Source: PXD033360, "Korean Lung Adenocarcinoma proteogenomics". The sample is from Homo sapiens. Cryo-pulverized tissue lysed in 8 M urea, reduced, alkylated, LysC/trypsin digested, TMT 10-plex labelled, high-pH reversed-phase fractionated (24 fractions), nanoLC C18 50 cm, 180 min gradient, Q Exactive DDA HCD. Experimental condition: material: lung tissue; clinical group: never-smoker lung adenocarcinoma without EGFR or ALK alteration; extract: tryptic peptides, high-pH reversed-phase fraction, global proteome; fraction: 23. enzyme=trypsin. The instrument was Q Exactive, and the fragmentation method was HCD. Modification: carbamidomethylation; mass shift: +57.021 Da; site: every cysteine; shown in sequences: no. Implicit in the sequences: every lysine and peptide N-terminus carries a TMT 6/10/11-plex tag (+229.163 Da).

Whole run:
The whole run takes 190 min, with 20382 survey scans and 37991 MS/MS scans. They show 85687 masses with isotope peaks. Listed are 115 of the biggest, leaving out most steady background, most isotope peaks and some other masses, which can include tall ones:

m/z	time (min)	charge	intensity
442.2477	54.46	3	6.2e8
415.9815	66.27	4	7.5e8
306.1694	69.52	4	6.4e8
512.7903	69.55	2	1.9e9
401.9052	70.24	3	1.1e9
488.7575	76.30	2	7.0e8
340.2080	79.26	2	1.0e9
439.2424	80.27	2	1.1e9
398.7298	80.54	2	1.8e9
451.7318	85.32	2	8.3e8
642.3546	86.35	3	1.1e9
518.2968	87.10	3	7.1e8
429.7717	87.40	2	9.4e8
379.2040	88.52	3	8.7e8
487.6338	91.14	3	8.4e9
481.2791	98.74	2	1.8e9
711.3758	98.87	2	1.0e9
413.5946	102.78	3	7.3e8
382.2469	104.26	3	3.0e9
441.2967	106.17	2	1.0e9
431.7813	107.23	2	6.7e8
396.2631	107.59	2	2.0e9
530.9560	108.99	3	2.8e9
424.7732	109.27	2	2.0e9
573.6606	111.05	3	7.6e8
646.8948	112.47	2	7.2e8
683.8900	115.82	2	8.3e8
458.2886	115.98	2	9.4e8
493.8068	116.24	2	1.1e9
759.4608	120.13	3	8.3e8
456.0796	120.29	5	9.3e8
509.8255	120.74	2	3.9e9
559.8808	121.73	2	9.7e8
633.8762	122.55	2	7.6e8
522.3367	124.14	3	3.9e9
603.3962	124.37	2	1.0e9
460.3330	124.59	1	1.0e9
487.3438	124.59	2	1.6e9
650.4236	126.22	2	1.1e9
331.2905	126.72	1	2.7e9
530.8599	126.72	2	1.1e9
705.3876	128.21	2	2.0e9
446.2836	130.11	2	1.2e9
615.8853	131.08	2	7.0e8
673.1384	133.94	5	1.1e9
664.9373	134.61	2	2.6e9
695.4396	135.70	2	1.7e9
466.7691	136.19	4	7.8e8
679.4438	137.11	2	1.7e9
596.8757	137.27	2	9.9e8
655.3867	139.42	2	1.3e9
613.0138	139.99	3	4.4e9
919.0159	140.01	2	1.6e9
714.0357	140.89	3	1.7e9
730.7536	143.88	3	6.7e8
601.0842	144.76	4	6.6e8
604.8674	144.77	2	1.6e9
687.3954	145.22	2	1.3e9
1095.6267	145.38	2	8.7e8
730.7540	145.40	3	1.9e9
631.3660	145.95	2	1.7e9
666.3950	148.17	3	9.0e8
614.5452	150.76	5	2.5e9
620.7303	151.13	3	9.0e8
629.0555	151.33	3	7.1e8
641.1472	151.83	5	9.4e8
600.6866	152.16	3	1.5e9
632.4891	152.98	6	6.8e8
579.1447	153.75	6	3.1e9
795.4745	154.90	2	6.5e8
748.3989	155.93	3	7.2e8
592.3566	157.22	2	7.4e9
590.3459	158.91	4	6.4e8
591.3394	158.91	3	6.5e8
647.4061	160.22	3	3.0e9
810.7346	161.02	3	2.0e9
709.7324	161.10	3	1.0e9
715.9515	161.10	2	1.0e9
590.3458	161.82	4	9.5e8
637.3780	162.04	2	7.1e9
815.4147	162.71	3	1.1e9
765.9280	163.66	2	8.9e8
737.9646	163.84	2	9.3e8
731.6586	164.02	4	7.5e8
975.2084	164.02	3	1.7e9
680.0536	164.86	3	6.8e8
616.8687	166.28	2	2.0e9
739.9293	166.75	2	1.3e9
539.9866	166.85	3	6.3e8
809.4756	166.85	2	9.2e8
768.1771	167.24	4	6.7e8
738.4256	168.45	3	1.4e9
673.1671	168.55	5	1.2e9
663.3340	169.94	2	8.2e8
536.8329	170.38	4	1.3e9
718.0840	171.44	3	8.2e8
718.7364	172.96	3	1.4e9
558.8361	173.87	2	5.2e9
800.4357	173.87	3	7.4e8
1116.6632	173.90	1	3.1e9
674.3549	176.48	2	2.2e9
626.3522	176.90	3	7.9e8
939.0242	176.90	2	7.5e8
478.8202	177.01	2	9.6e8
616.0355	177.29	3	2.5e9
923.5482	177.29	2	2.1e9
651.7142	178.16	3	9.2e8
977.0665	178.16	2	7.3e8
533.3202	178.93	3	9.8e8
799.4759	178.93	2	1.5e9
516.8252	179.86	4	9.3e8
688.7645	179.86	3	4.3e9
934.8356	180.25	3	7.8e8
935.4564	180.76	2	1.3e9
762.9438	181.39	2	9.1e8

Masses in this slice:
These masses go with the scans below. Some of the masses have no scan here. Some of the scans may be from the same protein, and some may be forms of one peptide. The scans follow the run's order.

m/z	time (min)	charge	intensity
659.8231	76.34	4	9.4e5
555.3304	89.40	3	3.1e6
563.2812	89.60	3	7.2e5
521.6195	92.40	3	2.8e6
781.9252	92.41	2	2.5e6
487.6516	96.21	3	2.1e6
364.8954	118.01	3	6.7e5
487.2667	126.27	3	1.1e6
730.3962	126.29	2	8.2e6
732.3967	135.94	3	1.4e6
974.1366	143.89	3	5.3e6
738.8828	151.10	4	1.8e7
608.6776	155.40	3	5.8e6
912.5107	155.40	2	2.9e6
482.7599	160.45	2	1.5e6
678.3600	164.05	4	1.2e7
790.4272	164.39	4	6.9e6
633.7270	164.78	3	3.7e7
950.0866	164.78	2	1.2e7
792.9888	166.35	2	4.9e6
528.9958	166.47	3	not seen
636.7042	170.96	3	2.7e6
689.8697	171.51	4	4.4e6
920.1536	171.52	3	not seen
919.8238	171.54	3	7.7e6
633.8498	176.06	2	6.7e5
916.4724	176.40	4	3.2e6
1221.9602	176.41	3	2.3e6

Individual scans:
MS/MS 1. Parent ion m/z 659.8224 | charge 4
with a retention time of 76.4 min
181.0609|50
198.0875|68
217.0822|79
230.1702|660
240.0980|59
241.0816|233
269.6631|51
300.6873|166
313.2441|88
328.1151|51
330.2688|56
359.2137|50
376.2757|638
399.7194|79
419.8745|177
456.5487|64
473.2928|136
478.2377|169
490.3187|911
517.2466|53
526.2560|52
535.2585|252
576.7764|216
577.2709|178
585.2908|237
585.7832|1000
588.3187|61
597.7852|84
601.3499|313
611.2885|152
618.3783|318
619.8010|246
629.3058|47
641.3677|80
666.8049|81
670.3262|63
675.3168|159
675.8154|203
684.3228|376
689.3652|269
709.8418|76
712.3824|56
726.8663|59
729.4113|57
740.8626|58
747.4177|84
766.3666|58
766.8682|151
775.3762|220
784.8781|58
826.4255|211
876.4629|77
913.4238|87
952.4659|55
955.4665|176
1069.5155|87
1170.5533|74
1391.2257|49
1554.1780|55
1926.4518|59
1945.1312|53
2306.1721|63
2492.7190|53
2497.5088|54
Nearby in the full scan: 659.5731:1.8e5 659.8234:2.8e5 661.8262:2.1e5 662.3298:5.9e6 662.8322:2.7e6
Matches:
- ETQTHENM[+15.9949]SQLSEEEQNK | 90%
What each peak is:
230.1702,intact tag
359.2137,b(1)
376.2757,y(1)
473.2928,y(2)-NH3
478.2377,b(6)++
490.3187,y(2)
526.2560,b(7)-H2O++
535.2585,b(7)++
588.3187,b(3)
601.3499,y(3)-NH3
618.3783,y(3)
689.3652,b(4)
729.4113,y(4)-H2O
747.4177,y(4)
775.3762,y(11)-H2O++
826.4255,b(5)
876.4629,y(5)
955.4665,b(6)
1069.5155,b(7)

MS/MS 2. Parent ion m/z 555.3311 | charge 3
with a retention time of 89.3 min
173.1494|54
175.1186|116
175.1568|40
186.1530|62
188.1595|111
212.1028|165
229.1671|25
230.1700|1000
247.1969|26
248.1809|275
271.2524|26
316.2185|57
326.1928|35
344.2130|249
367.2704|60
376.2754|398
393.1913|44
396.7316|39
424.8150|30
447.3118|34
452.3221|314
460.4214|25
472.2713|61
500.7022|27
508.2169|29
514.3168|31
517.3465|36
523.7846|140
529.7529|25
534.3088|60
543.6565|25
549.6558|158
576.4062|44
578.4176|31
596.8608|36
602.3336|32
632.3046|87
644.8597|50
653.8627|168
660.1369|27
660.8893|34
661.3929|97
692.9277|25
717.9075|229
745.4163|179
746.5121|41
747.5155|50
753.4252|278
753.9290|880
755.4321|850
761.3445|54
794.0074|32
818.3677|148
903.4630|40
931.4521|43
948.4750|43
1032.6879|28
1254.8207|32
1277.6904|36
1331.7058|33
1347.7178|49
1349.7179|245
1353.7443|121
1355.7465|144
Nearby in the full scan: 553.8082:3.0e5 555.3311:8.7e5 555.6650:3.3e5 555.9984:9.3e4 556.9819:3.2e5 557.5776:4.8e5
Matches:
- NQCEGIKK | 99%
What each peak is:
230.1700,intact tag
316.2185,a(1)
344.2130,b(1)
367.2704,y(2)++
376.2754,y(1)
452.3221,y(4)++
472.2713,b(2)
549.6558,prec-NH3+++
596.8608,y(6)++
632.3046,b(3)
644.8597,b(7)++
660.8893,y(7)++
761.3445,b(4)
818.3677,b(5)
931.4521,b(6)
1032.6879,y(5)

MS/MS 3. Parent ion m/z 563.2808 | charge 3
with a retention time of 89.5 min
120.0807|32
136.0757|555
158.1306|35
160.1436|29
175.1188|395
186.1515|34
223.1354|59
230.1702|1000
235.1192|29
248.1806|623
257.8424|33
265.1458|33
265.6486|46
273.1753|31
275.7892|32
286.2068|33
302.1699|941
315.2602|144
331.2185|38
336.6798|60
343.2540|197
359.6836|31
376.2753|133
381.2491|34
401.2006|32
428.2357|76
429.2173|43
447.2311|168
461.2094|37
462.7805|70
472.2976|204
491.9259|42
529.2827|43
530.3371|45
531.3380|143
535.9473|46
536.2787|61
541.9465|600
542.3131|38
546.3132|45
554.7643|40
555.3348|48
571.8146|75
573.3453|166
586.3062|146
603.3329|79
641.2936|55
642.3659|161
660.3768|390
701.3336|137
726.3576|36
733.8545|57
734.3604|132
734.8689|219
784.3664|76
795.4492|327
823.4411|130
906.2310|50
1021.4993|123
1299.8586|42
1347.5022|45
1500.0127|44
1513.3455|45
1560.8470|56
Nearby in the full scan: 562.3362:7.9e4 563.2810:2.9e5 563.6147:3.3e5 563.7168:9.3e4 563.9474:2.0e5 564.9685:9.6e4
Matches:
- IETSYM[+15.9949]DGTNRR | 99%
What each peak is:
136.0757,immonium Y
175.1188,y(1)
223.1354,y(3)++
230.1702,intact tag
265.1458,y(4)-NH3++
302.1699,y(5)++
315.2602,a(1)
331.2185,y(2)
343.2540,b(1)
359.6836,y(6)++
428.2357,y(3)-NH3
472.2976,b(2)
529.2827,y(4)-NH3
541.9465,prec-CH4SO+++
546.3132,y(4)
555.3348,b(3)-H2O
573.3453,b(3)
586.3062,y(5)-NH3
603.3329,y(5)
642.3659,b(4)-H2O
660.3768,b(4)
701.3336,y(6)-NH3
795.4492,a(5)
823.4411,b(5)
1021.4993,b(7)-CH4SO

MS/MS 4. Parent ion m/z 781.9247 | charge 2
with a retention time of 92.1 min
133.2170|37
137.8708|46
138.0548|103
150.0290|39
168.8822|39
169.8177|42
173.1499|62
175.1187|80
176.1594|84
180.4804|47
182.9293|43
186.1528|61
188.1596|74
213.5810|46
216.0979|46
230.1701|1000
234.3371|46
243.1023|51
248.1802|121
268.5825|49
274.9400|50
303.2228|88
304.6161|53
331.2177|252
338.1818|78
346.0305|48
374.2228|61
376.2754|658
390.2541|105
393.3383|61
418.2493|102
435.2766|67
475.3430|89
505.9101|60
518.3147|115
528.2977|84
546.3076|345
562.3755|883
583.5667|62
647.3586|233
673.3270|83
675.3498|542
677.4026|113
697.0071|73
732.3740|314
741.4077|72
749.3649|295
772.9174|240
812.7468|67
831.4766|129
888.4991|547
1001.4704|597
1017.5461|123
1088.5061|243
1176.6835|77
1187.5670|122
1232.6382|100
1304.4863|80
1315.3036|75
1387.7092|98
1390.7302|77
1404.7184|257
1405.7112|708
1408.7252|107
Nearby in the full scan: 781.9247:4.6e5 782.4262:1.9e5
Matches:
- TSQEGPGDSVK | 99%
What each peak is:
216.0979,internal-SQ
230.1701,intact tag
303.2228,a(1)
331.2177,b(1)
376.2754,y(1)
390.2541,a(2)
418.2493,b(2)
475.3430,y(2)
518.3147,a(3)
528.2977,b(3)-H2O
546.3076,b(3)
562.3755,y(3)
647.3586,a(4)
675.3498,b(4)
677.4026,y(4)
732.3740,b(5)
772.9174,prec-H2O++
831.4766,y(6)
888.4991,y(7)
1001.4704,b(8)
1017.5461,y(8)
1088.5061,b(9)
1187.5670,b(10)
1232.6382,y(10)

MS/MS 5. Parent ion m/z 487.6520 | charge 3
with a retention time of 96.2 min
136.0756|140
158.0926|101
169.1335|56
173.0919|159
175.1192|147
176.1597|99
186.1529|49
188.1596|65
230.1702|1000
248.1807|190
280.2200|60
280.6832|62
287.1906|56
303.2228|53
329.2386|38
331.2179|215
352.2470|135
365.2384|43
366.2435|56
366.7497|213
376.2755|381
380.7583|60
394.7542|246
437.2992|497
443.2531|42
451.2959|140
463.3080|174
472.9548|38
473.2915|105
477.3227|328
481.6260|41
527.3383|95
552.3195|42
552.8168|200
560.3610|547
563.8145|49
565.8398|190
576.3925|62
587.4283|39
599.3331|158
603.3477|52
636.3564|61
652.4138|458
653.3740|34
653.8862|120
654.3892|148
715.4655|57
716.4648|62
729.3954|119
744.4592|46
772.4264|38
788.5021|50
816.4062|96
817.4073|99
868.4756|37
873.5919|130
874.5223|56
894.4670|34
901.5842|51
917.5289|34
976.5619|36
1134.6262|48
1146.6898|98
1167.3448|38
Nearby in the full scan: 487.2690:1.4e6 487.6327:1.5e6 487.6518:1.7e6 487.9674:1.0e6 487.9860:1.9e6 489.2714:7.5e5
Matches:
- KGSGLPSK | 99%
What each peak is:
230.1702,intact tag
280.6832,y(3)++
366.2435,b(3)++
376.2755,y(1)
394.7542,b(4)++
451.2959,b(5)++
463.3080,y(2)
560.3610,y(3)
587.4283,b(1)
788.5021,b(4)
873.5919,a(5)
874.5223,y(7)
901.5842,b(5)

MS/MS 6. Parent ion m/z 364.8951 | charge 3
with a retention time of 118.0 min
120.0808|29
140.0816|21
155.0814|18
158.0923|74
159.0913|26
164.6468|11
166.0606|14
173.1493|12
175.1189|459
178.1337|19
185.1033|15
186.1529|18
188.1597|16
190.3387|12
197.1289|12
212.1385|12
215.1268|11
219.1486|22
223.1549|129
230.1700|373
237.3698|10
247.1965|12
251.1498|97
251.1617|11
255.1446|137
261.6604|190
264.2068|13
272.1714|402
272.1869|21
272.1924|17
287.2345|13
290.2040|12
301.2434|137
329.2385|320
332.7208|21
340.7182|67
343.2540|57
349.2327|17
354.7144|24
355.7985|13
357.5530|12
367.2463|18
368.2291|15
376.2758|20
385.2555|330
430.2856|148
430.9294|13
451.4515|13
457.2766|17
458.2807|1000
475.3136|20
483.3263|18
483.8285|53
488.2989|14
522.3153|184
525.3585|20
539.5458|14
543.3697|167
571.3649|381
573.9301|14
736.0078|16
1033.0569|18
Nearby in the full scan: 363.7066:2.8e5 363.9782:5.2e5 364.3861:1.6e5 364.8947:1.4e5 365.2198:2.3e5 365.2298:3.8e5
Matches:
- VEIHLPR | 99%
What each peak is:
158.0923,y(1)-NH3
175.1189,y(1)
223.1549,internal-IH-CO
230.1700,intact tag
251.1498,internal-IH
255.1446,y(2)-NH3
261.6604,y(4)++
272.1714,y(2)
301.2434,a(1)
329.2385,b(1)
354.7144,b(4)++
367.2463,y(3)-H2O
368.2291,y(3)-NH3
385.2555,y(3)
430.2856,a(2)
458.2807,b(2)
522.3153,y(4)
543.3697,a(3)
571.3649,b(3)

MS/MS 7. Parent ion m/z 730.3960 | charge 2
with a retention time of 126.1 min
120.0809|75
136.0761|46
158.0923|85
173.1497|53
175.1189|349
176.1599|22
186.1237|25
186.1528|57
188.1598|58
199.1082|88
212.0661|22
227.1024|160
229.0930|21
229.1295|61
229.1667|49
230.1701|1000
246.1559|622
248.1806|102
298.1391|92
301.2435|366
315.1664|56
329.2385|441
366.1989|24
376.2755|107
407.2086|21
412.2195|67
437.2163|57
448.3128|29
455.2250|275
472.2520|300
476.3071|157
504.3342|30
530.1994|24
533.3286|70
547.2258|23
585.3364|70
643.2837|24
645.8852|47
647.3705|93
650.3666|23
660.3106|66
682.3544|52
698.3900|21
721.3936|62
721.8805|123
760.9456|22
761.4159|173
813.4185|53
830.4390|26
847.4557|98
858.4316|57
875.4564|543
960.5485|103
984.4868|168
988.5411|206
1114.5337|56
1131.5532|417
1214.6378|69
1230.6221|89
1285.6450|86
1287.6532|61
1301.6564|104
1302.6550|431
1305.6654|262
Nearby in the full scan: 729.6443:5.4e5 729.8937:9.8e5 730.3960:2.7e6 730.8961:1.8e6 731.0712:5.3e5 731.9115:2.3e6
Matches:
- VFGNNNIPEAR | 99%
What each peak is:
120.0809,immonium F
158.0923,y(1)-NH3
175.1189,y(1)
199.1082,internal-PE-CO
227.1024,internal-PE
229.0930,internal-NN
229.1295,y(2)-NH3
230.1701,intact tag
246.1559,y(2)
298.1391,internal-PEA
301.2435,a(1)
329.2385,b(1)
448.3128,a(2)
455.2250,y(4)-NH3
472.2520,y(4)
476.3071,b(2)
533.3286,b(3)
585.3364,y(5)
647.3705,b(4)
682.3544,y(6)-NH3
721.3936,prec-H2O++
721.8805,prec-NH3++
761.4159,b(5)
813.4185,y(7)
858.4316,b(6)-NH3
875.4564,b(6)
960.5485,a(7)
984.4868,y(9)
988.5411,b(7)
1114.5337,y(10)-NH3
1131.5532,y(10)
1214.6378,b(9)

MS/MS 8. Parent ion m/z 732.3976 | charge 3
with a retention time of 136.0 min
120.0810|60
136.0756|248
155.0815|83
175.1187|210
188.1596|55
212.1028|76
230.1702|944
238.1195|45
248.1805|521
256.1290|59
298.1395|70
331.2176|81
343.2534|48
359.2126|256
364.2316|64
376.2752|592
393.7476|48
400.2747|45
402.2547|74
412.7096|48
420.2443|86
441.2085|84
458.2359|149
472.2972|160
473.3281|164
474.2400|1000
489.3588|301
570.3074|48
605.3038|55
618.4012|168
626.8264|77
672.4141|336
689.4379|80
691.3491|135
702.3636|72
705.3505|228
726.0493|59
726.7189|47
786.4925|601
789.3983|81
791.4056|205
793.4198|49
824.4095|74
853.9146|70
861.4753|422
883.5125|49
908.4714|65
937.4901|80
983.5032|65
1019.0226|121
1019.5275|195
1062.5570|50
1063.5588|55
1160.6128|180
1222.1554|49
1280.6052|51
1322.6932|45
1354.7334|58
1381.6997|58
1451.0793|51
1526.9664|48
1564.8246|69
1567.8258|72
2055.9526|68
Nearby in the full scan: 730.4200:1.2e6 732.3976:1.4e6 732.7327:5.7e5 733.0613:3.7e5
Matches:
- EDPNRLYYEPAELK | 99%
What each peak is:
136.0756,immonium Y
212.1028,internal-PN
230.1702,intact tag
298.1395,internal-EPA
331.2176,a(1)
359.2126,b(1)
376.2752,y(1)
393.7476,y(5)++
412.7096,b(5)-NH3++
474.2400,b(2)
489.3588,y(2)
618.4012,y(3)
672.4141,y(4)-NH3
689.4379,y(4)
705.3505,b(9)++
726.7189,prec-NH3+++
786.4925,y(5)
789.3983,b(11)++
824.4095,b(5)-NH3
853.9146,b(12)++
861.4753,y(12)++
937.4901,b(6)-NH3
1354.7334,y(9)

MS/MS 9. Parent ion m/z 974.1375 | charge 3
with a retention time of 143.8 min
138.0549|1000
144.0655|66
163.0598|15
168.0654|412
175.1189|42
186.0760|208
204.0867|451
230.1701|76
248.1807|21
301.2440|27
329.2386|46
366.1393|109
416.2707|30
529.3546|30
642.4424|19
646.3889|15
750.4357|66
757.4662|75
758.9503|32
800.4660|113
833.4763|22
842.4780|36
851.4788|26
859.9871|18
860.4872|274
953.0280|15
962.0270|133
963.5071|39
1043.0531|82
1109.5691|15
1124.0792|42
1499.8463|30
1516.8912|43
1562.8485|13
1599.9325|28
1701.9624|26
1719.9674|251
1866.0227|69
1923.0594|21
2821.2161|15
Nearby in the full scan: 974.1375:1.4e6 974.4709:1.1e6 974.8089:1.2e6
Matches:
- VSLLDN[+1403.5073]GTLTVR | 90%
What each peak is:
138.0549,oxonium HexNAc fragment
144.0655,oxonium HexNAc fragment
168.0654,oxonium HexNAc-2H2O
175.1189,y(1)
186.0760,oxonium HexNAc-H2O
204.0867,oxonium HexNAc
230.1701,intact tag
301.2440,a(1)
329.2386,b(1)
366.1393,oxonium HexHexNAc
416.2707,b(2)
529.3546,b(3)
642.4424,b(4)
646.3889,y(6)
757.4662,b(5)
758.9503,Y0++
860.4872,Y1++
962.0270,Y2++
1043.0531,Y3++
1124.0792,Y4++
1516.8912,Y0
1719.9674,Y1
1866.0227,Y1+Fuc
1923.0594,Y2

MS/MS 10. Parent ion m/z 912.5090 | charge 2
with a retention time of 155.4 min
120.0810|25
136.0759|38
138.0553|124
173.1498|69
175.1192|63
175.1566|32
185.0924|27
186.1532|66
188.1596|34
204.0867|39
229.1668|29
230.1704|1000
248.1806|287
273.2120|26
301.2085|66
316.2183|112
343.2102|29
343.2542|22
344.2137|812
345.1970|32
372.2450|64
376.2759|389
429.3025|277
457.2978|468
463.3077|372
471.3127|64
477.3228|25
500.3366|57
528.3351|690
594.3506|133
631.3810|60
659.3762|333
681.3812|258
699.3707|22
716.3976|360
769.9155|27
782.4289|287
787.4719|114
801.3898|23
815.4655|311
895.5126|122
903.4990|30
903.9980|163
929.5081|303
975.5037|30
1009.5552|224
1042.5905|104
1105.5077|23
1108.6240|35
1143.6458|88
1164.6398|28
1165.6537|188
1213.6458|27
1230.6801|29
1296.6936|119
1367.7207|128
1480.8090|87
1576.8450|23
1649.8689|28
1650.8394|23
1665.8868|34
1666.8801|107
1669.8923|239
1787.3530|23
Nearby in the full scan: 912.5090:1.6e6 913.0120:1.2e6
Matches:
- NLAMGVNLTSMSK | 99%
What each peak is:
230.1704,intact tag
316.2183,a(1)
344.2137,b(1)
376.2759,y(1)
429.3025,a(2)
457.2978,b(2)
463.3077,y(2)
500.3366,a(3)
528.3351,b(3)
594.3506,y(3)
631.3810,a(4)
659.3762,b(4)
681.3812,y(4)
699.3707,b(5)-NH3
716.3976,b(5)
782.4289,y(5)
787.4719,a(6)
815.4655,b(6)
895.5126,y(6)
903.4990,prec-H2O++
903.9980,prec-NH3++
929.5081,b(7)
1009.5552,y(7)
1042.5905,b(8)
1108.6240,y(8)
1143.6458,b(9)
1165.6537,y(9)
1213.6458,b(10)-NH3
1230.6801,b(10)
1296.6936,y(10)
1367.7207,y(11)
1480.8090,y(12)

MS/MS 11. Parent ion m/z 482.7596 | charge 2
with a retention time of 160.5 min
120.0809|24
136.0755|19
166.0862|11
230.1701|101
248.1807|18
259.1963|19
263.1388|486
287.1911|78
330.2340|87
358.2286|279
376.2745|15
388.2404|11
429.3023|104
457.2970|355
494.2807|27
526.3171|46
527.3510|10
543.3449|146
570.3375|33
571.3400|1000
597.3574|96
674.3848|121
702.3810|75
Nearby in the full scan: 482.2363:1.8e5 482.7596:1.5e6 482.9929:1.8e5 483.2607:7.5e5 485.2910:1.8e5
Matches:
- GAVNMPF | 99%
What each peak is:
120.0809,immonium F
166.0862,y(1)
230.1701,intact tag
259.1963,a(1)
263.1388,y(2)
287.1911,b(1)
330.2340,a(2)
358.2286,b(2)
429.3023,a(3)
457.2970,b(3)
543.3449,a(4)
571.3400,b(4)
674.3848,a(5)
702.3810,b(5)

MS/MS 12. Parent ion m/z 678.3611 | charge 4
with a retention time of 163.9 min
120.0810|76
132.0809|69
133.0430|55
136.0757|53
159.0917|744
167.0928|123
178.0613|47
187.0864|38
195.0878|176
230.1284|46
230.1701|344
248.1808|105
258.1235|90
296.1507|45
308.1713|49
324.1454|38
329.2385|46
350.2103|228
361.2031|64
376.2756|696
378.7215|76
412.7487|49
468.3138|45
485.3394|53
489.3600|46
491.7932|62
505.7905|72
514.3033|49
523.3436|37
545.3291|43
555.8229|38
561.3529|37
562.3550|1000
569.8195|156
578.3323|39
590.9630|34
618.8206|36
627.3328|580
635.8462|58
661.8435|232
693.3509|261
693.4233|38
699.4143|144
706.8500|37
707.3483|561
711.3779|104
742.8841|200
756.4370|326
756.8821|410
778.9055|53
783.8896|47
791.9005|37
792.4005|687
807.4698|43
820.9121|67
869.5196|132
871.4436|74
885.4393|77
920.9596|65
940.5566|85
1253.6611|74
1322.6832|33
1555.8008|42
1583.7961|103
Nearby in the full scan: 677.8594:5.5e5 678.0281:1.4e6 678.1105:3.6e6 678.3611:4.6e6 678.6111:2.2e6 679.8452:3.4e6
Matches:
- VRPQNWQDCVAWALGHWK with an M+1 precursor | 99%
What each peak is:
133.0430,immonium C(cam)
159.0917,immonium W
167.0928,internal-GH-CO
195.0878,internal-GH
230.1284,internal-AW-CO
230.1701,intact tag
258.1235,internal-AW
296.1507,internal-HW-CO
308.1713,internal-LGH
324.1454,internal-HW
329.2385,b(1)
350.2103,y(3)++
376.2756,y(1)
378.7215,y(4)++
412.7487,b(5)++
468.3138,b(2)-NH3
485.3394,b(2)
505.7905,b(6)++
545.3291,y(2)-NH3
562.3550,y(2)
569.8195,b(7)++
618.8206,b(8)-NH3++
627.3328,b(8)++
693.4233,b(4)-NH3
699.4143,y(3)
707.3483,b(9)++
756.4370,y(4)
756.8821,b(10)++
783.8896,b(11)-NH3++
792.4005,b(11)++
807.4698,b(5)-NH3
869.5196,y(5)
885.4393,b(12)++
920.9596,b(13)++
940.5566,y(6)
1253.6611,b(8)
1555.8008,a(11)
1583.7961,b(11)

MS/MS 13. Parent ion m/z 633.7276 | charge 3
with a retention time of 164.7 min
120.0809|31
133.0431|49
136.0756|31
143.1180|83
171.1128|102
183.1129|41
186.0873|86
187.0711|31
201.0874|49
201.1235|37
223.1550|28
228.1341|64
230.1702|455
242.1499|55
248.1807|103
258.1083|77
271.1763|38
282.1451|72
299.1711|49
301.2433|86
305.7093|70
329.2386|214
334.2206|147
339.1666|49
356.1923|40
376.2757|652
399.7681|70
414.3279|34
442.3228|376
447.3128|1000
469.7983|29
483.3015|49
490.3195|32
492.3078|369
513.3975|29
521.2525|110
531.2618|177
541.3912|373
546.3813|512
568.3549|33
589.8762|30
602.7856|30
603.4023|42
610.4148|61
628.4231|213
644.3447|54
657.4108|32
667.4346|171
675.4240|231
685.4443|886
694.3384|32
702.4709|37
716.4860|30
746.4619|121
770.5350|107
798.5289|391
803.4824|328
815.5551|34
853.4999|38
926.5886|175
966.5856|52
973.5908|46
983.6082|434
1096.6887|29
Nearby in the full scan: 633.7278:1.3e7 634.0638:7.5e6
Matches:
- VLVSGLQGLGAEVAK | 99%
What each peak is:
143.1180,internal-GL-CO
171.1128,internal-GL
186.0873,internal-QG
201.0874,internal-AE
228.1341,internal-GLG
230.1702,intact tag
242.1499,internal-LQ
258.1083,internal-GAE
299.1711,internal-GLQ
301.2433,a(1)
329.2386,b(1)
356.1923,internal-GLQG
376.2757,y(1)
414.3279,a(2)
442.3228,b(2)
447.3128,y(2)
513.3975,a(3)
541.3912,b(3)
546.3813,y(3)
610.4148,b(4)-H2O
628.4231,b(4)
657.4108,y(4)-H2O
667.4346,b(5)-H2O
675.4240,y(4)
685.4443,b(5)
746.4619,y(5)
770.5350,a(6)
798.5289,b(6)
803.4824,y(6)
926.5886,b(7)
966.5856,b(8)-NH3
973.5908,y(8)
983.6082,b(8)
1096.6887,b(9)

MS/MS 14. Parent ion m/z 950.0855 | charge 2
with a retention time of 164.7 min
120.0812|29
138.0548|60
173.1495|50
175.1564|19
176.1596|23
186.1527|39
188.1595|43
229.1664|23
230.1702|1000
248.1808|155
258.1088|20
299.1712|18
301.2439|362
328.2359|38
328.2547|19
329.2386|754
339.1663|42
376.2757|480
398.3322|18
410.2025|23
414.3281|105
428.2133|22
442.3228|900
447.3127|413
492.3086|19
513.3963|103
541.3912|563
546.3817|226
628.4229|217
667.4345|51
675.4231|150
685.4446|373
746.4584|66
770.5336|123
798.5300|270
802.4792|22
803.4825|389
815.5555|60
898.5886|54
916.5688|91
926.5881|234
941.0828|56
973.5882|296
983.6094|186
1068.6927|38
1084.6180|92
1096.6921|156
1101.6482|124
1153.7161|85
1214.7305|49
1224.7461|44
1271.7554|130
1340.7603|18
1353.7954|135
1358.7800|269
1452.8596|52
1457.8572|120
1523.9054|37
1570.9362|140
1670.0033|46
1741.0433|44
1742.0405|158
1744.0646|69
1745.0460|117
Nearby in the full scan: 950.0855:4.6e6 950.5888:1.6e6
The same neutral mass as scan 13, at another charge and at about the same time. Shared peaks include that scan's b(9), y(1), y(2), y(3), y(4), y(5), y(6) and y(8).
Matches:
- VLVSGLQGLGAEVAK | 99%
What each peak is:
230.1702,intact tag
258.1088,internal-GAE
299.1712,internal-GLQ
301.2439,a(1)
329.2386,b(1)
376.2757,y(1)
414.3281,a(2)
442.3228,b(2)
447.3127,y(2)
513.3963,a(3)
541.3912,b(3)
546.3817,y(3)
628.4229,b(4)
667.4345,b(5)-H2O
675.4231,y(4)
685.4446,b(5)
746.4584,y(5)
770.5336,a(6)
798.5300,b(6)
803.4825,y(6)
898.5886,a(7)
916.5688,y(7)
926.5881,b(7)
941.0828,prec-H2O++
973.5882,y(8)
983.6094,b(8)
1068.6927,a(9)
1084.6180,y(9)-NH3
1096.6921,b(9)
1101.6482,y(9)
1153.7161,b(10)
1214.7305,y(10)
1224.7461,b(11)
1271.7554,y(11)
1353.7954,b(12)
1358.7800,y(12)
1452.8596,b(13)
1457.8572,y(13)
1523.9054,b(14)
1570.9362,y(14)

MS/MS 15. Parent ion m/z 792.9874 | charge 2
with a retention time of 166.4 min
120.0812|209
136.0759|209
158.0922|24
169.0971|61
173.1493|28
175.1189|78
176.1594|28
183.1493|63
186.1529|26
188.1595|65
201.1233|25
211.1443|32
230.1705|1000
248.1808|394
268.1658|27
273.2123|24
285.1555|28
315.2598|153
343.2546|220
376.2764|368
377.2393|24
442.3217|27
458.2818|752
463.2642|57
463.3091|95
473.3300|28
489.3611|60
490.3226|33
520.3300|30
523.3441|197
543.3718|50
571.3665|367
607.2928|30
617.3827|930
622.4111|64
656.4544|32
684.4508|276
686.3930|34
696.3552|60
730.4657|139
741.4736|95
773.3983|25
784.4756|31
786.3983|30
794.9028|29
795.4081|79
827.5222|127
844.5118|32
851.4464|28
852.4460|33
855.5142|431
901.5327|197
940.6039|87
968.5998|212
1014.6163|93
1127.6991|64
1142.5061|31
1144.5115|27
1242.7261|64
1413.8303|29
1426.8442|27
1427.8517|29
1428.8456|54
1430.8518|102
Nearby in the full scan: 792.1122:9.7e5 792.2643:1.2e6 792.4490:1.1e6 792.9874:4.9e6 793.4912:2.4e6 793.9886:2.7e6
Matches:
- LDLLGNLPGSK | 99%
What each peak is:
183.1493,internal-LP-CO
211.1443,internal-LP
230.1705,intact tag
268.1658,internal-LPG
285.1555,internal-LGN
315.2598,a(1)
343.2546,b(1)
376.2764,y(1)
458.2818,b(2)
463.3091,y(2)
520.3300,y(3)
543.3718,a(3)
571.3665,b(3)
617.3827,y(4)
656.4544,a(4)
684.4508,b(4)
730.4657,y(5)
741.4736,b(5)
784.4756,prec-NH3++
827.5222,a(6)
844.5118,y(6)
855.5142,b(6)
901.5327,y(7)
940.6039,a(7)
968.5998,b(7)
1014.6163,y(8)
1127.6991,y(9)
1242.7261,y(10)

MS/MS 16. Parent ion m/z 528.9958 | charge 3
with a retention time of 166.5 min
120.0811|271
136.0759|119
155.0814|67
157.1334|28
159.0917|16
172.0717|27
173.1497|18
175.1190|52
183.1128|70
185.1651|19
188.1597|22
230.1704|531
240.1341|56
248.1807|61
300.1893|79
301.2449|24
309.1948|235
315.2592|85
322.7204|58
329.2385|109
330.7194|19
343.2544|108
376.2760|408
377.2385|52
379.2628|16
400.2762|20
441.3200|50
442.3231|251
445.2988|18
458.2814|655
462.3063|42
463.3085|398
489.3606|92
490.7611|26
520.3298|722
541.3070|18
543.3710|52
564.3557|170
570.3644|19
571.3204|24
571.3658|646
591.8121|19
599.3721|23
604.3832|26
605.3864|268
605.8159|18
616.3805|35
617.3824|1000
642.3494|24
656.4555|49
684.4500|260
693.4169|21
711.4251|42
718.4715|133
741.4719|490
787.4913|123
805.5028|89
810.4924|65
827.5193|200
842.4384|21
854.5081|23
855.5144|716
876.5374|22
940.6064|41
The same neutral mass as scan 15, at another charge and at about the same time. The peaks in common include that scan's b(3), b(4), b(5), b(6), y(1), y(2), y(3) and y(4).
Matches:
- LDLLGNLPGSK | 99%
What each peak is:
155.0814,internal-PG
172.0717,internal-GN
230.1704,intact tag
300.1893,y(4)-H2O++
309.1948,y(4)++
315.2592,a(1)
343.2544,b(1)
376.2760,y(1)
445.2988,y(2)-H2O
458.2814,b(2)
463.3085,y(2)
520.3298,y(3)
543.3710,a(3)
564.3557,y(9)++
571.3658,b(3)
599.3721,y(4)-H2O
617.3824,y(4)
656.4555,a(4)
684.4500,b(4)
741.4719,b(5)
827.5193,a(6)
855.5144,b(6)

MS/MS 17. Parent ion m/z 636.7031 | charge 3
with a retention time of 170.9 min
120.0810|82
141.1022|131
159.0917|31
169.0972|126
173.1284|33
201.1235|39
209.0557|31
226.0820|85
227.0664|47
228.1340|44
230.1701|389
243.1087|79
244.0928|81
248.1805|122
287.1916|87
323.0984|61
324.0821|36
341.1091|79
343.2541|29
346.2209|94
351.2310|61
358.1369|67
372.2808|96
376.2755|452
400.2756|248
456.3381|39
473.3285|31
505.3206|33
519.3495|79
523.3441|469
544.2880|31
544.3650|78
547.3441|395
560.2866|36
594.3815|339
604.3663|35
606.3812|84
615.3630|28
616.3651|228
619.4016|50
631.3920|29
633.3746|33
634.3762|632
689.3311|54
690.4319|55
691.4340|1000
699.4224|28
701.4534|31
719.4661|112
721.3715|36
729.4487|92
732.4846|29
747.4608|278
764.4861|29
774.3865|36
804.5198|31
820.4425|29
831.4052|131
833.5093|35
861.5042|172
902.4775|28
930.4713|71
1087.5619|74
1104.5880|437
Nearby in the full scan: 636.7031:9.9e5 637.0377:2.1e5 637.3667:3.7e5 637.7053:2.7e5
Matches:
- GLFSLNQDIPAFK | 99%
What each peak is:
120.0810,immonium F
141.1022,internal-PA-CO
169.0972,internal-PA
173.1284,internal-SL-CO
201.1235,internal-SL
228.1340,internal-LN
230.1701,intact tag
243.1087,internal-NQ
244.0928,internal-QD
287.1916,b(1)
346.2209,y(4)++
358.1369,internal-NQD
372.2808,a(2)
376.2755,y(1)
400.2756,b(2)
519.3495,a(3)
523.3441,y(2)
547.3441,b(3)
594.3815,y(3)
606.3812,a(4)
616.3651,b(4)-H2O
634.3762,b(4)
691.4340,y(4)
719.4661,a(5)
729.4487,b(5)-H2O
747.4608,b(5)
804.5198,y(5)
833.5093,a(6)
861.5042,b(6)
1087.5619,b(8)-NH3
1104.5880,b(8)

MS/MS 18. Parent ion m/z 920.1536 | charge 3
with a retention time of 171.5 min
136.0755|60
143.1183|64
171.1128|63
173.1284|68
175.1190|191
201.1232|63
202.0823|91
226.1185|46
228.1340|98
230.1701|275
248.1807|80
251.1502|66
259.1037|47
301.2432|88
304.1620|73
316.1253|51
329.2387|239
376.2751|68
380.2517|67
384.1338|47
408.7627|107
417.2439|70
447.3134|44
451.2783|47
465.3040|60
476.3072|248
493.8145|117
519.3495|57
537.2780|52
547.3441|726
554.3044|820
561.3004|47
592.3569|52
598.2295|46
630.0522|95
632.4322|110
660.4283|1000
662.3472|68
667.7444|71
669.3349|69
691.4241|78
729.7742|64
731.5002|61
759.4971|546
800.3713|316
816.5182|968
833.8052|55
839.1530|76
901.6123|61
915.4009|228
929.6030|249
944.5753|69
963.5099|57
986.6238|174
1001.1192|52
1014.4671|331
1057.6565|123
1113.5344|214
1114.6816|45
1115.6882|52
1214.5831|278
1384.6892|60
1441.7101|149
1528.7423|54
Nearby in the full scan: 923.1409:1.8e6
Matches:
- VFALVGLGAGN[+0.9840]SGGLTVVDMDHIER with an M+1 precursor | 80%
- VFALVGLGAGNSGGLTVVDMDHIER with an M+2 precursor | 10%
What each peak is for the leading candidate:
143.1183,internal-GL-CO
171.1128,internal-GL
173.1284,internal-TV-CO
175.1190,y(1)
201.1232,internal-TV
202.0823,internal-SGG
228.1340,internal-GLG
230.1701,intact tag
251.1502,internal-HI
301.2432,a(1)
304.1620,y(2)
329.2387,b(1)
384.1338,internal-MDH
417.2439,y(3)
476.3072,b(2)
519.3495,a(3)
537.2780,y(4)-NH3
547.3441,b(3)
554.3044,y(4)
632.4322,a(4)
660.4283,b(4)
669.3349,y(5)
731.5002,a(5)
759.4971,b(5)
800.3713,y(6)
816.5182,b(6)
901.6123,a(7)
915.4009,y(7)
929.6030,b(7)
986.6238,b(8)
1014.4671,y(8)
1057.6565,b(9)
1113.5344,y(9)
1114.6816,b(10)
1115.6882,b(10) isotope
1214.5831,y(10)
1384.6892,y(12)
1441.7101,y(13)
1528.7423,y(14)

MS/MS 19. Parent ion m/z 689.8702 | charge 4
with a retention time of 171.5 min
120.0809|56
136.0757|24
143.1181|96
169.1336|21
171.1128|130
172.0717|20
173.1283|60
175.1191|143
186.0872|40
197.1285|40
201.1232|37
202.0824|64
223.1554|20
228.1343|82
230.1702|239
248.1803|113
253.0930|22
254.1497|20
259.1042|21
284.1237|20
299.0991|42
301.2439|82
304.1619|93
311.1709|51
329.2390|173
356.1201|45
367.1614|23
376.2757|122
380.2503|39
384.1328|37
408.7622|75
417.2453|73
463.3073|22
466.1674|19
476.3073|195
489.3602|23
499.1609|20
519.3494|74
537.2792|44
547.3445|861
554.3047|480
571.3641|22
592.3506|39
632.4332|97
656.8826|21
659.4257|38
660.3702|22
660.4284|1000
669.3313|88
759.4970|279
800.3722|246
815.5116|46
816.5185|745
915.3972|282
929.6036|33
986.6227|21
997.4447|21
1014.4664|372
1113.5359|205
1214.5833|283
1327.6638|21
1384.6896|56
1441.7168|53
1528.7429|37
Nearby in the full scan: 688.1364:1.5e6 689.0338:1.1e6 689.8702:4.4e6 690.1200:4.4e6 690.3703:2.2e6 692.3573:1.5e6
Matches:
- VFALVGLGAGNSGGLTVVDMDHIER | 99%
What each peak is:
120.0809,immonium F
143.1181,internal-GL-CO
171.1128,internal-GL
172.0717,internal-GN
173.1283,internal-TV-CO
175.1191,y(1)
186.0872,internal-GAG
201.1232,internal-TV
202.0824,internal-NS
228.1343,internal-GLG
230.1702,intact tag
253.0930,internal-DH
259.1042,internal-GNS
301.2439,a(1)
304.1619,y(2)
329.2390,b(1)
384.1328,internal-MDH
417.2453,y(3)
476.3073,b(2)
499.1609,internal-DMDH
519.3494,a(3)
537.2792,y(4)-NH3
547.3445,b(3)
554.3047,y(4)
632.4332,a(4)
660.4284,b(4)
669.3313,y(5)
759.4970,b(5)
800.3722,y(6)
816.5185,b(6)
915.3972,y(7)
929.6036,b(7)
986.6227,b(8)
997.4447,y(8)-NH3
1014.4664,y(8)
1113.5359,y(9)
1214.5833,y(10)
1327.6638,y(11)
1384.6896,y(12)
1441.7168,y(13)
1528.7429,y(14)

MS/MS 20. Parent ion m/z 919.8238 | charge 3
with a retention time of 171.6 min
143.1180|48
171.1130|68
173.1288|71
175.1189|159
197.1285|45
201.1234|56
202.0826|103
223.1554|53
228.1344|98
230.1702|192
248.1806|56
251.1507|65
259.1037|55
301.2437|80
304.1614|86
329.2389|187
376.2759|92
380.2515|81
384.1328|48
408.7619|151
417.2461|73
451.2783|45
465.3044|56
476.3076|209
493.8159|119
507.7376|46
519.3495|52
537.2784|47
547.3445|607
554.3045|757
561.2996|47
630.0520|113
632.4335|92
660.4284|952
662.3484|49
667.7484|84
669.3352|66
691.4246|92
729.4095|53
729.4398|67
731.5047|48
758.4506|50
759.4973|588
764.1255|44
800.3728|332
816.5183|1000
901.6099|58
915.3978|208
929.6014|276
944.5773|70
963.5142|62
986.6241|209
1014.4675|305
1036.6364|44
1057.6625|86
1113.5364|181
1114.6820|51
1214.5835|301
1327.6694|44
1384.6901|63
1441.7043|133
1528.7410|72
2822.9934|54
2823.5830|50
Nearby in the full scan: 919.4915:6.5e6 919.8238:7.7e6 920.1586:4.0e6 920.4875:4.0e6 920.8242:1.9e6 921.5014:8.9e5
Matches:
- VFALVGLGAGNSGGLTVVDMDHIER with an M+1 precursor | 95%
What each peak is:
143.1180,internal-GL-CO
171.1130,internal-GL
173.1288,internal-TV-CO
175.1189,y(1)
201.1234,internal-TV
202.0826,internal-NS
223.1554,internal-HI-CO
228.1344,internal-GLG
230.1702,intact tag
251.1507,internal-HI
259.1037,internal-GNS
301.2437,a(1)
304.1614,y(2)
329.2389,b(1)
384.1328,internal-MDH
417.2461,y(3)
476.3076,b(2)
507.7376,y(8)++
519.3495,a(3)
537.2784,y(4)-NH3
547.3445,b(3)
554.3045,y(4)
632.4335,a(4)
660.4284,b(4)
669.3352,y(5)
731.5047,a(5)
759.4973,b(5)
800.3728,y(6)
816.5183,b(6)
901.6099,a(7)
915.3978,y(7)
929.6014,b(7)
986.6241,b(8)
1014.4675,y(8)
1057.6625,b(9)
1113.5364,y(9)
1114.6820,b(10)
1214.5835,y(10)
1327.6694,y(11)
1384.6901,y(12)
1441.7043,y(13)
1528.7410,y(14)

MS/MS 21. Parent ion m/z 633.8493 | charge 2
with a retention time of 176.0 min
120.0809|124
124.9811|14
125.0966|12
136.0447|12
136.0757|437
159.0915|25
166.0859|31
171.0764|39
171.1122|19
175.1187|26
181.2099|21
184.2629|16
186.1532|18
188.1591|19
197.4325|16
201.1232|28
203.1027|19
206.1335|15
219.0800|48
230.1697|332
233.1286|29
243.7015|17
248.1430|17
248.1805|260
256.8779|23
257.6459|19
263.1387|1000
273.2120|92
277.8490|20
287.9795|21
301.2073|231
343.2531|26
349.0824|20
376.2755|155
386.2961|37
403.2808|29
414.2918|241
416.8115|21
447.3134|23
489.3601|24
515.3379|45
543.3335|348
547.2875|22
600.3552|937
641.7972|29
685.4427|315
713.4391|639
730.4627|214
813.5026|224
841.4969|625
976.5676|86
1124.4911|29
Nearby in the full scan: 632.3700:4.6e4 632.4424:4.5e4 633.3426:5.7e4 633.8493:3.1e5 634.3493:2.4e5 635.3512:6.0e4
Matches:
- ALEGLQYPF | 99%
What each peak is:
120.0809,immonium F
136.0757,immonium Y
166.0859,y(1)
171.1122,internal-GL
230.1697,intact tag
263.1387,y(2)
273.2120,a(1)
301.2073,b(1)
386.2961,a(2)
414.2918,b(2)
515.3379,a(3)
543.3335,b(3)
600.3552,b(4)
685.4427,a(5)
713.4391,b(5)
813.5026,a(6)
841.4969,b(6)

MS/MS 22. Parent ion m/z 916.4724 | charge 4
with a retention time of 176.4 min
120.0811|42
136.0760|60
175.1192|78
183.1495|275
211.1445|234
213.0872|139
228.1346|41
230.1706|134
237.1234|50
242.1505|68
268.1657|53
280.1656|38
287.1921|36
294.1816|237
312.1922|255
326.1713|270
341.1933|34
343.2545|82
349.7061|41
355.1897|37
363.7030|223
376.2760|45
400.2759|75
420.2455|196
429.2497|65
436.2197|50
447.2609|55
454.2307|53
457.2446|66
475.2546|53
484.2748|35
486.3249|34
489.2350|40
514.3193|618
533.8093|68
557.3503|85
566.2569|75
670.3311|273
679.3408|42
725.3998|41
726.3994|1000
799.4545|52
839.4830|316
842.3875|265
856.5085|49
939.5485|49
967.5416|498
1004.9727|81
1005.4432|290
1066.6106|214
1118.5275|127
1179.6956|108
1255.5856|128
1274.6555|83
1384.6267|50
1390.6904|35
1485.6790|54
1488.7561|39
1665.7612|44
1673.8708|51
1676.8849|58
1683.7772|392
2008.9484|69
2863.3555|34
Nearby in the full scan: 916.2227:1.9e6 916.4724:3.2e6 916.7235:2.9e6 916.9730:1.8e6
Matches:
- GLNPDLQVIPLTYPLDPTTEHIYGDNFFSR with an M+1 precursor | 99%
What each peak is:
120.0811,immonium F
136.0760,immonium Y
175.1192,y(1)
183.1495,internal-IP-CO
211.1445,internal-IP
213.0872,internal-PD
228.1346,internal-LN
230.1706,intact tag
242.1505,internal-LQ
287.1921,b(1)
294.1816,internal-PLT-H2O
312.1922,internal-PLT
326.1713,internal-PDL
400.2759,b(2)
454.2307,internal-PDLQ
475.2546,internal-PLTY
486.3249,a(3)
489.2350,internal-YPLD
514.3193,b(3)
566.2569,internal-PTTEH
670.3311,y(5)
679.3408,internal-PTTEHI
726.3994,b(5)
839.4830,b(6)
842.3875,y(7)
939.5485,a(7)
967.5416,b(7)
1004.9727,y(17)++
1005.4432,y(8)
1066.6106,b(8)
1118.5275,y(9)
1179.6956,b(9)
1255.5856,y(10)
1384.6267,y(11)
1485.6790,y(12)
1665.7612,y(14)-H2O
1683.7772,y(14)
2008.9484,y(17)

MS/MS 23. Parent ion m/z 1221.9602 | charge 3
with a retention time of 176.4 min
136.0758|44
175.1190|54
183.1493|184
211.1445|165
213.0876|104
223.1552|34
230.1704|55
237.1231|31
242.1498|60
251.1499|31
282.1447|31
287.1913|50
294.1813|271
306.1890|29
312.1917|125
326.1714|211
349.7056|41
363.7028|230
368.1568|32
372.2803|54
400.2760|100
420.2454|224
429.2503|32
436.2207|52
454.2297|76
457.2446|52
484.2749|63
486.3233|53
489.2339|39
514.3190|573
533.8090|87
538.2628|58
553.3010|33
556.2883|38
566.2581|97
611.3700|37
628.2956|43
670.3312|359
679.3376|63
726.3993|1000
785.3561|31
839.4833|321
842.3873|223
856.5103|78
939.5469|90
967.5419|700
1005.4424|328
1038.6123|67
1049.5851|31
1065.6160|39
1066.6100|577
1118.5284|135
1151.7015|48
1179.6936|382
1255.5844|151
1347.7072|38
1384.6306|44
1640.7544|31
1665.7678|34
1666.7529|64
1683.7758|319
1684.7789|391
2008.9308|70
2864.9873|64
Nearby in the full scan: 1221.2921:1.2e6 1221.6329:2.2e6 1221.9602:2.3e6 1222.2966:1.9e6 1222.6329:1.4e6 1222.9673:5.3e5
Matches:
- GLNPDLQVIPLTYPLDPTTEHIYGDNFFSR with an M+2 precursor | 99%
What each peak is:
136.0758,immonium Y
175.1190,y(1)
183.1493,internal-IP-CO
211.1445,internal-IP
213.0876,internal-PD
223.1552,internal-HI-CO
230.1704,intact tag
242.1498,internal-LQ
251.1499,internal-HI
287.1913,b(1)
294.1813,internal-PLT-H2O
312.1917,internal-PLT
326.1714,internal-PDL
368.1568,internal-TEH
372.2803,a(2)
400.2760,b(2)
454.2297,internal-PDLQ
486.3233,a(3)
489.2339,internal-YPLD
514.3190,b(3)
553.3010,internal-PDLQV
556.2883,y(4)
566.2581,internal-PTTEH
611.3700,b(4)
628.2956,y(10)++
670.3312,y(5)
679.3376,internal-PTTEHI
726.3993,b(5)
785.3561,y(6)
839.4833,b(6)
842.3873,y(7)
939.5469,a(7)
967.5419,b(7)
1005.4424,y(8)
1038.6123,a(8)
1049.5851,b(8)-NH3
1066.6100,b(8)
1118.5284,y(9)
1151.7015,a(9)
1179.6936,b(9)
1255.5844,y(10)
1384.6306,y(11)
1665.7678,y(14)-H2O
1666.7529,y(14)-NH3
1683.7758,y(14)
1684.7789,y(14) isotope
2008.9308,y(17)

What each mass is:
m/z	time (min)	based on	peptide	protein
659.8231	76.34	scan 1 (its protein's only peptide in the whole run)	ETQTHENM[+15.9949]SQLSEEEQNK	SLC4A1AP (rests on one peptide)
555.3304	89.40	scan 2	NQCEGIKK	XPO1
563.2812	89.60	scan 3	IETSYM[+15.9949]DGTNRR	NID1
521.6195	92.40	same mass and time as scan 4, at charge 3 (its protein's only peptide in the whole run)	TSQEGPGDSVK	KLC4 (rests on one peptide)
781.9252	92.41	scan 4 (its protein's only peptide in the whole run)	TSQEGPGDSVK	KLC4 (rests on one peptide)
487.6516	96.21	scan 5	KGSGLPSK	MXRA5
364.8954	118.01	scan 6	VEIHLPR	PHKA1
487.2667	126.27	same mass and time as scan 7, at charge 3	VFGNNNIPEAR	MXRA5
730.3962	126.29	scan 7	VFGNNNIPEAR	MXRA5
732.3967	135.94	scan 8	EDPNRLYYEPAELK	PHKA1
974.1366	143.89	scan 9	VSLLDN[+1403.5073]GTLTVR	MXRA5
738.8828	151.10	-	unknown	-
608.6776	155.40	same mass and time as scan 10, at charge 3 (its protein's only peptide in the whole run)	NLAMGVNLTSMSK	PCNA (rests on one peptide)
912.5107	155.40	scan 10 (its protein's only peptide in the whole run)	NLAMGVNLTSMSK	PCNA (rests on one peptide)
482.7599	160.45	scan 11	GAVNMPF	TST
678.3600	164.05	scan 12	VRPQNWQDCVAWALGHWK with an M+1 precursor	UBA7
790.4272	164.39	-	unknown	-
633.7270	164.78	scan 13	VLVSGLQGLGAEVAK	UBA7
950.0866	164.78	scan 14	VLVSGLQGLGAEVAK	UBA7
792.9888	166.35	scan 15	LDLLGNLPGSK	MKI67
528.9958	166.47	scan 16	LDLLGNLPGSK	MKI67
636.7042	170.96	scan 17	GLFSLNQDIPAFK	XPO1
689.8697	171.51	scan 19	VFALVGLGAGNSGGLTVVDMDHIER	UBA7
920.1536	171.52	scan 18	VFALVGLGAGN[+0.9840]SGGLTVVDMDHIER with an M+1 precursor (uncertain)	UBA7
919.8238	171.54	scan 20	VFALVGLGAGNSGGLTVVDMDHIER with an M+1 precursor	UBA7
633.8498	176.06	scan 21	ALEGLQYPF	NID1
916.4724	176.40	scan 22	GLNPDLQVIPLTYPLDPTTEHIYGDNFFSR with an M+1 precursor	UBA7
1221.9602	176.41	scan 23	GLNPDLQVIPLTYPLDPTTEHIYGDNFFSR with an M+2 precursor	UBA7

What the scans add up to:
- Scans 2 and 17: 2 peptides of Exportin-1 (XPO1, O14980). These scans cover residues 97-104 and 1000-1012 of its 1071 residues.
- Scans 3 and 21: 2 peptides of Nidogen-1 (NID1, P14543). These scans cover residues 1090-1101 and 1146-1154 of its 1247 residues.
- Scans 5, 7 and 9: 3 peptides of Matrix-remodeling-associated protein 5 (MXRA5, Q9NR99). These scans cover residues 671-678, 1701-1711 and 2688-2699 of its 2828 residues.
- Scans 6 and 8: 2 peptides of Phosphorylase b kinase regulatory subunit alpha, skeletal muscle isoform (PHKA1, P46020). These scans cover residues 306-319 and 749-755 of its 1223 residues.
- Scans 12, 13, 14, 18, 19, 20, 22 and 23: 4 peptides of Ubiquitin-like modifier-activating enzyme 7 (UBA7, P41226). These scans cover residues 35-49, 450-474, 502-531 and 661-678 of its 1012 residues.